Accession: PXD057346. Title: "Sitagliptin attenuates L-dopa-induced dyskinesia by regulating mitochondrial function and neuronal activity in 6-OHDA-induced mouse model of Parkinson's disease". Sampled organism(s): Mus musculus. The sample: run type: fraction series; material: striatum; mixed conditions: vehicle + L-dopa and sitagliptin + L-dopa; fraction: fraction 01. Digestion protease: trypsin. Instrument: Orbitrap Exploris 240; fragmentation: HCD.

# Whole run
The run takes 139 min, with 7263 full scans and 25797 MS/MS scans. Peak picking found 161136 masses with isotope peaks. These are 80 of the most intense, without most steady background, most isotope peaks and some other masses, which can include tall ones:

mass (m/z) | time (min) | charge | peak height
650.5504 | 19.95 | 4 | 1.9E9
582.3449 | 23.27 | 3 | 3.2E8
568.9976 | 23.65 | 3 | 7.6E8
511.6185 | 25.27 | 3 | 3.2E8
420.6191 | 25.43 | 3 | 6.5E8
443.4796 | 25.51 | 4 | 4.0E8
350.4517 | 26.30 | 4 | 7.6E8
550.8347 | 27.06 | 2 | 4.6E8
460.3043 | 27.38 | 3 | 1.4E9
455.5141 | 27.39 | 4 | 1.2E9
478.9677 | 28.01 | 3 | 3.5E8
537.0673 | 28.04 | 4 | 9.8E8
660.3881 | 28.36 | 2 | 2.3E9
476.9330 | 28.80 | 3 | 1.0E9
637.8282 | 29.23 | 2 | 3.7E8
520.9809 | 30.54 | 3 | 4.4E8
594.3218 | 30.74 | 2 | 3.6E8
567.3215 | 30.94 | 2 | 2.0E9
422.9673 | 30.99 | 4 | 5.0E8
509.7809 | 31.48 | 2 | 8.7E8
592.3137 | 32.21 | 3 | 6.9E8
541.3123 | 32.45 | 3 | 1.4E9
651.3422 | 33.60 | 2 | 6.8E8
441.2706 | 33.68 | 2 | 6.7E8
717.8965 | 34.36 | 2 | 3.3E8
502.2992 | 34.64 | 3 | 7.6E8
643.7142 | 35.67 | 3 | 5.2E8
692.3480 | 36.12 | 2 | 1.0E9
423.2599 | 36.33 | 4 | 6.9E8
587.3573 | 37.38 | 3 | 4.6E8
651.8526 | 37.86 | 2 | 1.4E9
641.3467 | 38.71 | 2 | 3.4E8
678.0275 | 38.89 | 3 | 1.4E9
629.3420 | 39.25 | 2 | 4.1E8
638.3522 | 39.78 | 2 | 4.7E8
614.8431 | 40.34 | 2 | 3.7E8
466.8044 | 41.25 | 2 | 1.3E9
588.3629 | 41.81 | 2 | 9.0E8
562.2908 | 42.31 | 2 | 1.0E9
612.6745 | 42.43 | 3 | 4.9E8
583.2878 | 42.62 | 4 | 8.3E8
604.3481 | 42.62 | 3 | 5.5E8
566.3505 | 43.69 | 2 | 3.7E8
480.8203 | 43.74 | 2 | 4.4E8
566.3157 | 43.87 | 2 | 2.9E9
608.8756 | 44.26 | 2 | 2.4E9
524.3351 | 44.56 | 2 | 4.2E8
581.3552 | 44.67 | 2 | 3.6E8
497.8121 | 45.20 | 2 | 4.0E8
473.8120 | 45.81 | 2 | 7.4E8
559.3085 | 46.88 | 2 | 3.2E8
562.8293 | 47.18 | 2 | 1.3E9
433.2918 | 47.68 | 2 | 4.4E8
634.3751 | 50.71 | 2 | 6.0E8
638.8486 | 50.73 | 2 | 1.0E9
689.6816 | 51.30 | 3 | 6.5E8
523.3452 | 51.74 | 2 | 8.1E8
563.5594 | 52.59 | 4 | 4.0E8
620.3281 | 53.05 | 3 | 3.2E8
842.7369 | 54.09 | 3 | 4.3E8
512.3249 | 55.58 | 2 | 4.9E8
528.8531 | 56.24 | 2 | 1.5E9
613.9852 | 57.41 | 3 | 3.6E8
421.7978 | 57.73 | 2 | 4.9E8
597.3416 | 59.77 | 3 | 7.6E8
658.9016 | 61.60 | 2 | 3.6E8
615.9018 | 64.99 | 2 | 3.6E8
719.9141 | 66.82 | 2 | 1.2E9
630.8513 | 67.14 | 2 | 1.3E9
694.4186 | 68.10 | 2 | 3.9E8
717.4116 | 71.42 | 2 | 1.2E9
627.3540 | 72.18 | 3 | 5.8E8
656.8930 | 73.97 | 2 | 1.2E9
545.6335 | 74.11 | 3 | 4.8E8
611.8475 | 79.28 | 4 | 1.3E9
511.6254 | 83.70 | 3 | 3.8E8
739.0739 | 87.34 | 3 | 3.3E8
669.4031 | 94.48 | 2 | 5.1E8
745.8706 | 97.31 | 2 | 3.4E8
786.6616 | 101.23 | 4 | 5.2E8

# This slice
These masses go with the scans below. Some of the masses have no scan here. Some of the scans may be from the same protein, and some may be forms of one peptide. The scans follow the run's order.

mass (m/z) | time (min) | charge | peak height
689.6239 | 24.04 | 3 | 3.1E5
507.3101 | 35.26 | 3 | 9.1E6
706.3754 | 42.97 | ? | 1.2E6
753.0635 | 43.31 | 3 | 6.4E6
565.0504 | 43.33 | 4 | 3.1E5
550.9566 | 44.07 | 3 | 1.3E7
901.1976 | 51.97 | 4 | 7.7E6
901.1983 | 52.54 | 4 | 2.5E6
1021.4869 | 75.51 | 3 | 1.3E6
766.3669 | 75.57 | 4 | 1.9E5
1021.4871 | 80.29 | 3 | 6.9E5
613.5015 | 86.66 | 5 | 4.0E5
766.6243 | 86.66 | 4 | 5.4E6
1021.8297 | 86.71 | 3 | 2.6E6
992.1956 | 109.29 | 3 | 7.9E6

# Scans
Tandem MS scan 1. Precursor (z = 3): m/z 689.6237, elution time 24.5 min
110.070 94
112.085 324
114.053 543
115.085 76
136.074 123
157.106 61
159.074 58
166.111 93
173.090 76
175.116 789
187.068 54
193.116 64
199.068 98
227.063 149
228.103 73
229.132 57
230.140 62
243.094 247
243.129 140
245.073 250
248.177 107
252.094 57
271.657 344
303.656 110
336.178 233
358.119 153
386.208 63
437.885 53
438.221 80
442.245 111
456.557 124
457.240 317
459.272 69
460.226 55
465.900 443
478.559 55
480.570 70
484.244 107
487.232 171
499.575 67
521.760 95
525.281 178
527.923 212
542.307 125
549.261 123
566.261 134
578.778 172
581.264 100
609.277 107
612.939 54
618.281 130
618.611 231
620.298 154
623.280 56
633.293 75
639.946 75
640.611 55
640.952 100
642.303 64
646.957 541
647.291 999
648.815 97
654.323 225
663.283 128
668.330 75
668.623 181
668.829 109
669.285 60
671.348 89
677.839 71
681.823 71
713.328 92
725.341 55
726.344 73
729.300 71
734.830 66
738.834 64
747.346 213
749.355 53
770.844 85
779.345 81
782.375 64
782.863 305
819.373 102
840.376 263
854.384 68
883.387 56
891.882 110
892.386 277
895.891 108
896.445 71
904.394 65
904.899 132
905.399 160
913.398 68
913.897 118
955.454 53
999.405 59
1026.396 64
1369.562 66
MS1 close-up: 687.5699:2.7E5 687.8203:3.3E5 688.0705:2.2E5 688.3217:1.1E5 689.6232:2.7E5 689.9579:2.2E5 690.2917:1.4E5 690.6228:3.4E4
Labelled peaks: y1 175.116; b1 114.053; y4-CH4SO 2+ 271.657; imm R-NH3 112.085; b2 243.094; b3 358.119; y4-CH4SO 542.307; y3-NH3 442.245; y4 2+ 303.656; y2 2+ 166.111; y5-CH4SO 671.348; y3 459.272; b9-CH4SO 1026.396; y3 2+ 230.140; y1-H2O 157.106
ID: [Acetyl]-AEDADM[Oxidation]RNELEEM[Oxidation]QRR [90%]
From: Synaptosomal-associated protein 25 (Snap25, P60879)

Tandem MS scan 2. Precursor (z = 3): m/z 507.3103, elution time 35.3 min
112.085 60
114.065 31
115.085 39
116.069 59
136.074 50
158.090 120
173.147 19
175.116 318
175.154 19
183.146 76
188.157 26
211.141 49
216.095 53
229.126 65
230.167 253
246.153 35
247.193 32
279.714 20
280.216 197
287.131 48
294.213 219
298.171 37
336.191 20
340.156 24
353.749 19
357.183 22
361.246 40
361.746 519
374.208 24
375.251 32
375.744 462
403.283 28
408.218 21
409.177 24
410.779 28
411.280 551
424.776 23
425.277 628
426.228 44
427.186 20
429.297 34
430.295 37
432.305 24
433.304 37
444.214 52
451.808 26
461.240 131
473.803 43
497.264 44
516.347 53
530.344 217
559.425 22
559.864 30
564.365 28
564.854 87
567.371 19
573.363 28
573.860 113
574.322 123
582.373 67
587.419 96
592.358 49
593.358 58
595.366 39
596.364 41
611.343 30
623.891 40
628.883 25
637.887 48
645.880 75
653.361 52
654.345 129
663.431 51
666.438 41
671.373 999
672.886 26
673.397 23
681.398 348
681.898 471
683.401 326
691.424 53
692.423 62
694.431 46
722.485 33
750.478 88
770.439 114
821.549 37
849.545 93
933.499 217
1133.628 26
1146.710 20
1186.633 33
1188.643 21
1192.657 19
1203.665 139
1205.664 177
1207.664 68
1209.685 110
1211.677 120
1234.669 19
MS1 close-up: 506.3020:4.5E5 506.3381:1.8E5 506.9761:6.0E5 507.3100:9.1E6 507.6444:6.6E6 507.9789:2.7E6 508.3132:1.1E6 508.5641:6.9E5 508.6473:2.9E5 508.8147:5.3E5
Labelled peaks: y6 671.373; b3 2+ 425.277; b2 2+ 375.744; y1 175.116; cleaved tag 230.167; b1 2+ 294.213; y8 933.499; b5 2+ 530.344; y4 461.240; y6-NH3 654.345; y5 574.322; y1-NH3 158.090; y7 770.439; b6 2+ 573.860; b1 587.419; b3 849.545; b2 750.478; b6-H2O 2+ 564.854; internal PL-CO 183.146; y2-NH3 229.126; imm R-NH3 112.085; internal SQ 216.095; y4-NH3 444.214; y6-H2O 653.361; imm Y 136.074; internal PL 211.141; b7 2+ 637.887; internal SQA 287.131; internal PLSQA 497.264; internal PLSQ 426.228; b4 2+ 473.803; internal PLS 298.171; a3 821.549; y2 246.153; a2 722.485; b7-H2O 2+ 628.883; y3 374.208; a1 559.425; y3-NH3 357.183; b6 1146.710; y6 2+ 336.191
ID: [TMT6plex]-K[TMT6plex]YVPLSQAR [99%]
From: Methionine synthase (Mtr, A6H5Y3)

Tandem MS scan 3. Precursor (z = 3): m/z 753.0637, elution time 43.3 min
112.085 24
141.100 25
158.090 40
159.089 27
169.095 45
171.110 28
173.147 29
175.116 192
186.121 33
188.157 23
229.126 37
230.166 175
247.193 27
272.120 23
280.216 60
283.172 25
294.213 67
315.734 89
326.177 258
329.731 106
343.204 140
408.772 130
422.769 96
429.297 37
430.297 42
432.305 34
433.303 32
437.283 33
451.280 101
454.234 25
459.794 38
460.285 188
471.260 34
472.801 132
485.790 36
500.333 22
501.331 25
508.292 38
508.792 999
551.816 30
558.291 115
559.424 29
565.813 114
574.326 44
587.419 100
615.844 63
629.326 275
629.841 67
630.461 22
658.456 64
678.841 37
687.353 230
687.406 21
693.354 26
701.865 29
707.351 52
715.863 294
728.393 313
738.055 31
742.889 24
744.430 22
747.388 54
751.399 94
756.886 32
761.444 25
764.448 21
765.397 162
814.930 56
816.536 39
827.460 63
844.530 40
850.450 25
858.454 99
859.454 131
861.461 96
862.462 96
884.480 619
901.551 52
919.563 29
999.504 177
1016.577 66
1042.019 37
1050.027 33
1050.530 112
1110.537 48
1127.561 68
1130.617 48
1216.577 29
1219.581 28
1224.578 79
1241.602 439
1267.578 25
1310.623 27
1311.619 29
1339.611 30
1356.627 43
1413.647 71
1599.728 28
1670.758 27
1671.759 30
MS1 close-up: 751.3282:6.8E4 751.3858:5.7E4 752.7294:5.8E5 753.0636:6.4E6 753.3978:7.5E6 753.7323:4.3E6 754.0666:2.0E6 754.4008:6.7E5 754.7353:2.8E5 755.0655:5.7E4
Labelled peaks: b5 2+ 508.792; y9 884.480; y12 1241.602; y7 728.393; b9 2+ 715.863; y6 629.326; y3-NH3 326.177; b8 2+ 687.353; y1 175.116; y10 999.504; cleaved tag 230.166; b10 2+ 765.397; y3 343.204; y5 558.291; b6 2+ 565.813; b2 2+ 329.731; b4 2+ 451.280; b1 587.419; b3 2+ 422.769; y12-NH3 1224.578; y14 1413.647; y11 1127.561; b1 2+ 294.213; b7 2+ 629.841; b5 1016.577; b2 658.456; y8 827.460; b11 2+ 814.930; precursor-NH3 3+ 747.388; b9-NH3 2+ 707.351; b4 901.551; b6 1130.617; y11-NH3 1110.537; internal PA 169.095; y13 1356.627; b3 844.530; y1-NH3 158.090; a3 816.536; y2-NH3 229.126; b8-NH3 2+ 678.841; y4 471.260; b10-NH3 2+ 756.886; y16 isotope 1671.759; y13-NH3 1339.611; a1 559.424; y15 1599.728; internal VA 171.110; imm W 159.089; y16 1670.758; b12 2+ 850.450; internal PA-CO 141.100; y4-NH3 454.234; imm R-NH3 112.085; internal DGV 272.120; a2 630.461
ID: [TMT6plex]-K[TMT6plex]AWGN[Deamidated]NQDGVVASQPAR [99%]
From: Synaptosomal-associated protein 25 (Snap25, P60879)

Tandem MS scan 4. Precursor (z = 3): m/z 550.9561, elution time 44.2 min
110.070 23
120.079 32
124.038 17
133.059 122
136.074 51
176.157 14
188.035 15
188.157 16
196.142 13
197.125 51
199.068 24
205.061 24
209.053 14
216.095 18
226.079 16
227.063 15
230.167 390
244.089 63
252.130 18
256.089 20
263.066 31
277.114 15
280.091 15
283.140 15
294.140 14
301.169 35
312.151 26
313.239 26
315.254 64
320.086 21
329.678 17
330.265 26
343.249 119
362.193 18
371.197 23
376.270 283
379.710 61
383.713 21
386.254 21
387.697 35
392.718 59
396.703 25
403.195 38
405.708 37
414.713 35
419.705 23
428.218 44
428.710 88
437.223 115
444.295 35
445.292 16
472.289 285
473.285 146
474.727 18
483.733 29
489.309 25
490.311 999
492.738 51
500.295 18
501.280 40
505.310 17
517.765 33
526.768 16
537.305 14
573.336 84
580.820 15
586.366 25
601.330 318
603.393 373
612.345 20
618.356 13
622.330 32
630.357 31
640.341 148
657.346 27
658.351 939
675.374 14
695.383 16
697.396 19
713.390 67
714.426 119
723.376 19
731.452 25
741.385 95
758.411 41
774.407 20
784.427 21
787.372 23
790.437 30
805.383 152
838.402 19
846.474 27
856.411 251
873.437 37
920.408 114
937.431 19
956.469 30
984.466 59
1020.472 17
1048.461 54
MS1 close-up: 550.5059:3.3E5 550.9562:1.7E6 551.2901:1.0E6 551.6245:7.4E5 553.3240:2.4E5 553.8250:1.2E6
Labelled peaks: y2 490.311; b4 658.351; cleaved tag 230.167; y3 603.393; b3 601.330; b2 472.289; y1 376.270; b6-CH4SO 856.411; b5 805.383; b4-H2O 640.341; y2-NH3 473.285; y4-NH3 714.426; b1 343.249; b6 920.408; b5-CH4SO 741.385; a3 573.336; a1 315.254; internal DQ 244.089; b7-CH4SO 984.466; b7 1048.461; a2 444.295; internal M[Oxidation]D 263.066; a4 630.357; y5 846.474; y3-NH3 586.366; y4 731.452; internal GM[Oxidation] 205.061; b5-H2O 787.372; internal GM[Oxidation]D 320.086; internal DQ-CO 216.095; a7 1020.472
ID: [TMT6plex]-IEEGM[Oxidation]DQINK[TMT6plex] [99%]
From: Synaptosomal-associated protein 25 (Snap25, P60879) (or a close relative)

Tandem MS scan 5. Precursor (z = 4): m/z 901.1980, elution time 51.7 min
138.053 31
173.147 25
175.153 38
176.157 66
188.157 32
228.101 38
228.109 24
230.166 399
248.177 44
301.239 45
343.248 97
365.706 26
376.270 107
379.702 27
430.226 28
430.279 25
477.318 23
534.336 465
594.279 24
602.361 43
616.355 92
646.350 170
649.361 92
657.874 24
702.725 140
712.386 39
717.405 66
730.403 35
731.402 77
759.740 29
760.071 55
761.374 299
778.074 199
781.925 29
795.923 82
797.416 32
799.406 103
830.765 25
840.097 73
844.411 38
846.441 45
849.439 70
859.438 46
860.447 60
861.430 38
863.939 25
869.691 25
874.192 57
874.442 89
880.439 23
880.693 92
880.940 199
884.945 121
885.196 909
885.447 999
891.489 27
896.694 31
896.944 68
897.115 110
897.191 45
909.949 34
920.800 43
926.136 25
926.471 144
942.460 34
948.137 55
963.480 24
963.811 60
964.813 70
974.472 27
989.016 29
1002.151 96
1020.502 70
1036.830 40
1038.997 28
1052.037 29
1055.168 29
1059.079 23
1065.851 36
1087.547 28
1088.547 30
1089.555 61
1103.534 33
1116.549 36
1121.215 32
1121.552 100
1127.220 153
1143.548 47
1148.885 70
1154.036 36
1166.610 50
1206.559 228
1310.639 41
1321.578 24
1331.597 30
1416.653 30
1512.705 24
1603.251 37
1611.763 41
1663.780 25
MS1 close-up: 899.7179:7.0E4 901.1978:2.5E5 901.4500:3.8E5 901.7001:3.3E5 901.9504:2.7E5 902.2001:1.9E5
Labelled peaks: precursor-CH4SO 4+ isotope 885.447; precursor-CH4SO 4+ 885.196; y3 534.336; cleaved tag 230.166; b5 761.374; y10 1206.559; b4 646.350; y1 376.270; b15 3+ 799.406; b1 343.248; y4 649.361; b7 2+ 616.355; b10 2+ 795.923; b9 2+ 731.402; y8 1020.502; y6 849.439; precursor-NH3 4+ 896.944; b11 2+ 860.447; precursor-NH3 4+ isotope 897.191; b17 3+ 861.430; precursor-H2O 4+ 896.694; b2 430.279; y11 1321.578; b8-H2O 2+ 657.874; y7 963.480; y2 477.318; b18 3+ 880.439
ID: [TMT6plex]-LSTDDLK[TMT6plex]TEEEGK[TMT6plex]M[Oxidation]DGEGNAEDGTK[TMT6plex] [99%]
From: Sodium channel regulatory subunit beta-2 (Scn2b, Q56A07)

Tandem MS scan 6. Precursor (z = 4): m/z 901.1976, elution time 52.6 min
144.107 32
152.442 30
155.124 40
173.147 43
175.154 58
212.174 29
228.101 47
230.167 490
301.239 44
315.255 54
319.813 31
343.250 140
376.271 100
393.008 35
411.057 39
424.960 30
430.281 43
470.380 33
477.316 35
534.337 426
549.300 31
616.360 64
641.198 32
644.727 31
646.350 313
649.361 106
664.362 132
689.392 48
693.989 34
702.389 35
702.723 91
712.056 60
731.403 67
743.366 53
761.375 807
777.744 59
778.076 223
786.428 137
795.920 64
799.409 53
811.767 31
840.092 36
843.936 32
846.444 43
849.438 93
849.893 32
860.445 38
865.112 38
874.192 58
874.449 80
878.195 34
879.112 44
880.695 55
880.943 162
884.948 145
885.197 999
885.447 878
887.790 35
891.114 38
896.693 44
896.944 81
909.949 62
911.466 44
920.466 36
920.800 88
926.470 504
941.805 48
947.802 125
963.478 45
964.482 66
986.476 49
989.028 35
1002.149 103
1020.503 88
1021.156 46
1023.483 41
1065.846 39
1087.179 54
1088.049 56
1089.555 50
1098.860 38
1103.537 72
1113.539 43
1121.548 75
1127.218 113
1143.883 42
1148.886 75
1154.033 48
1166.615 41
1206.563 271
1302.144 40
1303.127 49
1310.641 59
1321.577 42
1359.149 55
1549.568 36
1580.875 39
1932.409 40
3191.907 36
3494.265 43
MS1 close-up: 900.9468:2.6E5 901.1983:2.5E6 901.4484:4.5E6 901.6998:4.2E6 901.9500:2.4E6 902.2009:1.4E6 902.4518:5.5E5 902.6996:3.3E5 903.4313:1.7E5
The same precursor as scan 5. Recurring here: scan 5's y2, y3, y4, y6, y7, y8, y10 and y11.
Labelled peaks: precursor-CH4SO 4+ 885.197; precursor-CH4SO 4+ isotope 885.447; b5 761.375; cleaved tag 230.167; y3 534.337; b4 646.350; y10 1206.563; b1 343.250; y20 3+ 947.802; y4 649.361; y1 376.271; y6 849.438; y8 1020.503; precursor-NH3 4+ 896.944; b9 2+ 731.403; b7 2+ 616.360; b10 2+ 795.920; b13 3+ 712.056; y24 3+ 1087.179; a1 315.255; b15 3+ 799.409; b5-H2O 743.366; y7 963.478; precursor-H2O 4+ 896.693; b2 430.281; y11 1321.577; b22 3+ 1023.483; b11 2+ 860.445; y2 477.316
ID: [TMT6plex]-LSTDDLK[TMT6plex]TEEEGK[TMT6plex]M[Oxidation]DGEGNAEDGTK[TMT6plex] [99%]
From: Sodium channel regulatory subunit beta-2 (Scn2b, Q56A07)

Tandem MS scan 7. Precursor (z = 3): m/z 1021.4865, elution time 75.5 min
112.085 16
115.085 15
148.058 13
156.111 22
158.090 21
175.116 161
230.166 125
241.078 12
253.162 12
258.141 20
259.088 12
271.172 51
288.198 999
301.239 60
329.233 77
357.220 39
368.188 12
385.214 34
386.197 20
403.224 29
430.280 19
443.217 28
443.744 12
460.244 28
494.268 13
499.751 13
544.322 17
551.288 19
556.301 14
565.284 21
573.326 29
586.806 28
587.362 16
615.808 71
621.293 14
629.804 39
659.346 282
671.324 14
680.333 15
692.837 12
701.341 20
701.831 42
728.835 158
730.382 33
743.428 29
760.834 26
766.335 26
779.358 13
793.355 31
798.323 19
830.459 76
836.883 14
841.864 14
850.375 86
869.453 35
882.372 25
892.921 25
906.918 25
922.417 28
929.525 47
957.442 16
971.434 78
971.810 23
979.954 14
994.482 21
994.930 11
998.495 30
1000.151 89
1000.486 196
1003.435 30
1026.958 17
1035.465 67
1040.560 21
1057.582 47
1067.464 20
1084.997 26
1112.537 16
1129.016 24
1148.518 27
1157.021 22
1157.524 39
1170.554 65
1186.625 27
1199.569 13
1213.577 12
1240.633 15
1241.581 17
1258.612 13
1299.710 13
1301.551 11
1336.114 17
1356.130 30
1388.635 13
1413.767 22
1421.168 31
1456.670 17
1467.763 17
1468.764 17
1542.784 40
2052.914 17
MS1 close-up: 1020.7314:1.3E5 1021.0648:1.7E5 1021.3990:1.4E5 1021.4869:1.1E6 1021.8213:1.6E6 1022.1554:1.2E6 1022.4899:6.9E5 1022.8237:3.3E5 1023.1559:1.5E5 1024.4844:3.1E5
Labelled peaks: y2 288.198; b4 659.346; precursor-CH4SO 3+ isotope 1000.486; y1 175.116; cleaved tag 230.166; precursor-CH4SO 3+ 1000.151; b1 329.233; y8 830.459; a1 301.239; y2-NH3 271.172; y10 1057.582; y9 929.525; y14 1542.784; b9 2+ 629.804; b6-NH3 869.453; y3-H2O 385.214; b5 730.382; b7-NH3 998.495; b15 2+ 1003.435; y7 743.428; y5 573.326; y3 403.224; y4-NH3 443.217; y4 460.244; y11 1186.625; b11 2+ 760.834; b13 2+ 882.372; y1-NH3 158.090; b8 2+ 565.284; y10-NH3 1040.560; y3-NH3 386.197; b16 2+ 1067.464; internal SGI 258.141; b2 430.280; b3 544.322; b11-CH4SO 1456.670; b9-NH3 1241.581; imm R-NH3 112.085; b8-NH3 1112.537; y5-NH3 556.301; b9-NH3 2+ 621.293; y12 1299.710; b9 1258.612; b7-NH3 2+ 499.751; b6 2+ 443.744; b15-NH3 2+ 994.930
ID: [TMT6plex]-VTNDARENEM[Oxidation]DENLEQVSGIIGN[Deamidated]LR [99%]
From: Synaptosomal-associated protein 25 (Snap25, P60879)

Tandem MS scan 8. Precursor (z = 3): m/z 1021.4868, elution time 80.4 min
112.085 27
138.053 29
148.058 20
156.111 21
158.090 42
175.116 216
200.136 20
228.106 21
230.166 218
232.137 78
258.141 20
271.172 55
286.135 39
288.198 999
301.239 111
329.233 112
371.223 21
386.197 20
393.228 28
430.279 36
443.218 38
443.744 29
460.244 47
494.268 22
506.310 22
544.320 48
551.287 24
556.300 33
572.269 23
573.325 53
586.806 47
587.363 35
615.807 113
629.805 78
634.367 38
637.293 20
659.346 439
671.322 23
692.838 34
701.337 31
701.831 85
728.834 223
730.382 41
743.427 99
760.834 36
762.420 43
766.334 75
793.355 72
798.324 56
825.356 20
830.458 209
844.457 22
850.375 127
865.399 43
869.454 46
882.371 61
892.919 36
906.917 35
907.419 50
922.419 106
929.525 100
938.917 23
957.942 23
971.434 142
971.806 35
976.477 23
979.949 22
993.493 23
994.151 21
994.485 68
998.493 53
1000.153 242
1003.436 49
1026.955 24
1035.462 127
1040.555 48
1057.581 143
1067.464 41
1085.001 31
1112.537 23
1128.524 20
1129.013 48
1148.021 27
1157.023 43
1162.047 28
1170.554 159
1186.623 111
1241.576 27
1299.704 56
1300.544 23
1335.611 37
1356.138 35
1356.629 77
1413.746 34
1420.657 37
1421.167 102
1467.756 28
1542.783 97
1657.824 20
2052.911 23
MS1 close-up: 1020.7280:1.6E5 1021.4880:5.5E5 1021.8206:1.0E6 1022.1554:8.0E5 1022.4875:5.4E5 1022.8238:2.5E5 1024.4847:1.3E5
Same precursor as scan 7, but 5 min later. Recurring here: scan 7's y5, y7, y8, y9, y10, y11, y12 and y14.
Labelled peaks: y2 288.198; b4 659.346; precursor-CH4SO 3+ 1000.153; cleaved tag 230.166; y1 175.116; y8 830.458; y10 1057.581; b1 329.233; a1 301.239; y11 1186.623; y9 929.525; y7 743.427; y14 1542.783; b9 2+ 629.805; b13 2+ 882.371; y12 1299.704; y2-NH3 271.172; y5 573.325; b7-NH3 998.493; b15 2+ 1003.436; b3 544.320; y10-NH3 1040.555; y4 460.244; b6-NH3 869.454; y1-NH3 158.090; b16 2+ 1067.464; b5 730.382; internal IGN[Deamidated] 286.135; y4-NH3 443.218; b11 2+ 760.834; b2 430.279; y13 1413.746; y5-NH3 556.300; b6 2+ 443.744; imm R-NH3 112.085; b9-NH3 1241.576; b14 2+ 938.917; b8-NH3 1112.537; internal SGII 371.223; y3-NH3 386.197; y15 1657.824; internal SGI 258.141; b12 2+ 825.356
ID: [TMT6plex]-VTNDARENEM[Oxidation]DENLEQVSGIIGN[Deamidated]LR [99%]
From: Synaptosomal-associated protein 25 (Snap25, P60879)

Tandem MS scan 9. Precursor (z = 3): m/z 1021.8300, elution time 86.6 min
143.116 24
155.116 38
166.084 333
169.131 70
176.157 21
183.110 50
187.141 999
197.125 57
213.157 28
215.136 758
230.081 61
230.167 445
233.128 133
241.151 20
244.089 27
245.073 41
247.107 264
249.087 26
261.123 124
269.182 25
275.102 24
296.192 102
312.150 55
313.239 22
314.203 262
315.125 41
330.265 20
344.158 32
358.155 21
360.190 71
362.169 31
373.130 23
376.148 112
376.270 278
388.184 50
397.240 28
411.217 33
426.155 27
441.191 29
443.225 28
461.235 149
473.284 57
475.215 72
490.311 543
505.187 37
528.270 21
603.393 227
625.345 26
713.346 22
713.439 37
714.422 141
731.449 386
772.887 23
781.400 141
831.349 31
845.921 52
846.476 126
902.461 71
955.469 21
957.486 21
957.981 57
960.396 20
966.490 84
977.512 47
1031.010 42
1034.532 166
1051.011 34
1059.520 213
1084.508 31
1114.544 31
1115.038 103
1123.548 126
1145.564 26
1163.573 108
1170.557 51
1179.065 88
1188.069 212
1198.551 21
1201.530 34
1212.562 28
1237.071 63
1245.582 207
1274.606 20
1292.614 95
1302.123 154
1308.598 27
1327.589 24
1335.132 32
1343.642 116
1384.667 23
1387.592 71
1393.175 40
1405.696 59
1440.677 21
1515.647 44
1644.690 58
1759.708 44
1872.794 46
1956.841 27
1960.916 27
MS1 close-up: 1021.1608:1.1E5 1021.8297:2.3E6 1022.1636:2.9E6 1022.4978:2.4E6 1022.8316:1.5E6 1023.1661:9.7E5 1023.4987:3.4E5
Relative to scan 4, the neutral mass is about 1412.62 Da heavier. The peaks in common include that scan's y1, y2, y3, y4 and y5.
Labelled peaks: a2 187.141; b2 215.136; y2 490.311; cleaved tag 230.167; y4 731.449; y1 376.270; internal VM[Oxidation] 247.107; b3 314.203; y3 603.393; y16 2+ 1059.520; y18 2+ 1188.069; y19 2+ 1245.582; y7 1034.532; y20 2+ 1302.123; b4 461.235; y4-NH3 714.422; y11 2+ 781.400; internal M[Oxidation]L-CO 233.128; y5 846.476; y17 2+ 1123.548; internal M[Oxidation]L 261.123; internal M[Oxidation]LD 376.148; y8 1163.573; y17-NH3 2+ 1115.038; b3-H2O 296.192; y9 1292.614; y18-H2O 2+ 1179.065; y14 2+ 966.490; internal VM[Oxidation]LD 475.215; internal LVM[Oxidation] 360.190; y13 2+ 902.461; y19-NH3 2+ 1237.071; y10 1405.696; y14-NH3 2+ 957.981; y2-NH3 473.284; b2-H2O 197.125; y12 2+ 845.921; y6 977.512; y15 2+ 1031.010; internal DE 245.073; internal EQG 315.125; internal M[Oxidation]LDE 505.187; y4-H2O 713.439; y16-NH3 2+ 1051.011; y17-H2O 2+ 1114.544; b4-H2O 443.225; b4-CH4SO 397.240; internal LV 213.157; internal DQ 244.089; b6-CH4SO 625.345; y8-H2O 1145.564; y11-NH3 2+ 772.887; internal DEQ 373.130; internal ERIE 528.270; y14-H2O 2+ 957.486; internal LDE 358.155; y9-H2O 1274.606
ID: TLVM[Oxidation]LDEQGEQLERIEEGMDQINK[TMT6plex] [99%]
From: Synaptosomal-associated protein 25 (Snap25, P60879)

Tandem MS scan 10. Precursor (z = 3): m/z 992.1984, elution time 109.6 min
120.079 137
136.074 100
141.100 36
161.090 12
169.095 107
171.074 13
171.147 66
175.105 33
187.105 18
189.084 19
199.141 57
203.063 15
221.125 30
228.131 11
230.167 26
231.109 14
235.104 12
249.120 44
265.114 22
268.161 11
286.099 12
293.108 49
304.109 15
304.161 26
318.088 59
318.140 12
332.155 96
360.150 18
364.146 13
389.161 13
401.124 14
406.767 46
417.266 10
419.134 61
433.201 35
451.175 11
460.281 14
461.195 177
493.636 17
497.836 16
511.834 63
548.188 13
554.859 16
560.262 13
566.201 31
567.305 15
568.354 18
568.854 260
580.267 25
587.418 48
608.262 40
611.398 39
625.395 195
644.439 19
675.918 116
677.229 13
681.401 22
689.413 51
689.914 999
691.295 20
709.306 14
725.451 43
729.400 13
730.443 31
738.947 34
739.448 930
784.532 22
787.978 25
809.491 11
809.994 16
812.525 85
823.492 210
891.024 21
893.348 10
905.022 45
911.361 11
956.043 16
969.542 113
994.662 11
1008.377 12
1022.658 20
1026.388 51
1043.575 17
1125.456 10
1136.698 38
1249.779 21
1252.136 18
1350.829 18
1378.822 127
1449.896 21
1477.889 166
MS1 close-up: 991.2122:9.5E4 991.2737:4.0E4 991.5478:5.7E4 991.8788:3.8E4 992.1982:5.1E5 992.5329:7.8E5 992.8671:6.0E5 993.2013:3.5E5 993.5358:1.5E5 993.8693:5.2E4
Labelled peaks: b9 2+ 689.914; b10 2+ 739.448; b7 2+ 568.854; b12 2+ 823.492; b8 2+ 625.395; internal PAYE 461.195; b10 1477.889; imm F 120.079; b9 1378.822; b14 2+ 969.542; internal PA 169.095; imm Y 136.074; internal PAY 332.155; b4 812.525; internal VV-CO 171.147; b6 2+ 511.834; internal TSDD 419.134; internal SDD 318.088; internal VV 199.141; internal YE 293.108; b1 587.418; b4 2+ 406.767; b13 2+ 905.022; internal FT 249.120; internal PAYEF 608.262; b7 1136.698; internal PA-CO 141.100; y2 175.105; b10-H2O 2+ 730.443; internal FT-CO 221.125; cleaved tag 230.167; b11 2+ 787.978; a4 784.532; b9-NH3 2+ 681.401; internal YE-CO 265.114; b8 1249.779; a10 1449.896; b6 1022.658; b2 644.439; internal TS 189.084; b19 2+ 1252.136; a9 1350.829; internal PLNLE 567.305; internal SD 203.063; internal TSD 304.109; internal PAYEFT 709.306; internal FT-H2O 231.109; internal AYE 364.146; internal TS-H2O 171.074; internal TSD-H2O 286.099; internal AY 235.104; internal TS-CO 161.090; internal FTSD 451.175; internal VPA 268.161; a6 994.662; internal LN 228.131
ID: [TMT6plex]-K[TMT6plex]GPAPLNLEVPAYEFTSDDVVVVG [99%]
From: Cytochrome b-c1 complex subunit Rieske, mitochondrial (Uqcrfs1, Q9CR68)

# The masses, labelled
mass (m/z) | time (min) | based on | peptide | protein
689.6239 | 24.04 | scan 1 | [Acetyl]-AEDADM[Oxidation]RNELEEM[Oxidation]QRR | Snap25
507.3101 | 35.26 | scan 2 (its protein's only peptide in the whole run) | [TMT6plex]-K[TMT6plex]YVPLSQAR | Mtr (rests on one peptide)
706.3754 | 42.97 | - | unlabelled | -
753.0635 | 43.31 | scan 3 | [TMT6plex]-K[TMT6plex]AWGN[Deamidated]NQDGVVASQPAR | Snap25
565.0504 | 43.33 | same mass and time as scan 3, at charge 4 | [TMT6plex]-K[TMT6plex]AWGN[Deamidated]NQDGVVASQPAR | Snap25
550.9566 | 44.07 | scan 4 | [TMT6plex]-IEEGM[Oxidation]DQINK[TMT6plex] | Snap25 (or a close relative)
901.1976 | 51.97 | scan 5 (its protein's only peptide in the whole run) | [TMT6plex]-LSTDDLK[TMT6plex]TEEEGK[TMT6plex]M[Oxidation]DGEGNAEDGTK[TMT6plex] | Scn2b (rests on one peptide)
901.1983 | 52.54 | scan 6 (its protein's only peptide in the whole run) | [TMT6plex]-LSTDDLK[TMT6plex]TEEEGK[TMT6plex]M[Oxidation]DGEGNAEDGTK[TMT6plex] | Scn2b (rests on one peptide)
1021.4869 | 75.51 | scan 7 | [TMT6plex]-VTNDARENEM[Oxidation]DENLEQVSGIIGN[Deamidated]LR | Snap25
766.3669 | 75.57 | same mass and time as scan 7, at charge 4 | [TMT6plex]-VTNDARENEM[Oxidation]DENLEQVSGIIGN[Deamidated]LR | Snap25
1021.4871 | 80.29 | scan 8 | [TMT6plex]-VTNDARENEM[Oxidation]DENLEQVSGIIGN[Deamidated]LR | Snap25
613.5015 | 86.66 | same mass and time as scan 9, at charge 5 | TLVM[Oxidation]LDEQGEQLERIEEGMDQINK[TMT6plex] | Snap25
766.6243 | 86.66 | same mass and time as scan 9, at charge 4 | TLVM[Oxidation]LDEQGEQLERIEEGMDQINK[TMT6plex] | Snap25
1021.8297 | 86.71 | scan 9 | TLVM[Oxidation]LDEQGEQLERIEEGMDQINK[TMT6plex] | Snap25
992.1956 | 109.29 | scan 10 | [TMT6plex]-K[TMT6plex]GPAPLNLEVPAYEFTSDDVVVVG | Uqcrfs1

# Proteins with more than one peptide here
- Scans 1, 3, 4, 7, 8 and 9: 5 peptides of Synaptosomal-associated protein 25 (Snap25, P60879). These scans cover residues 2-17, 46-69, 103-119 and 137-161 of its 206 residues. 1 of the peptides could also come from a close relative.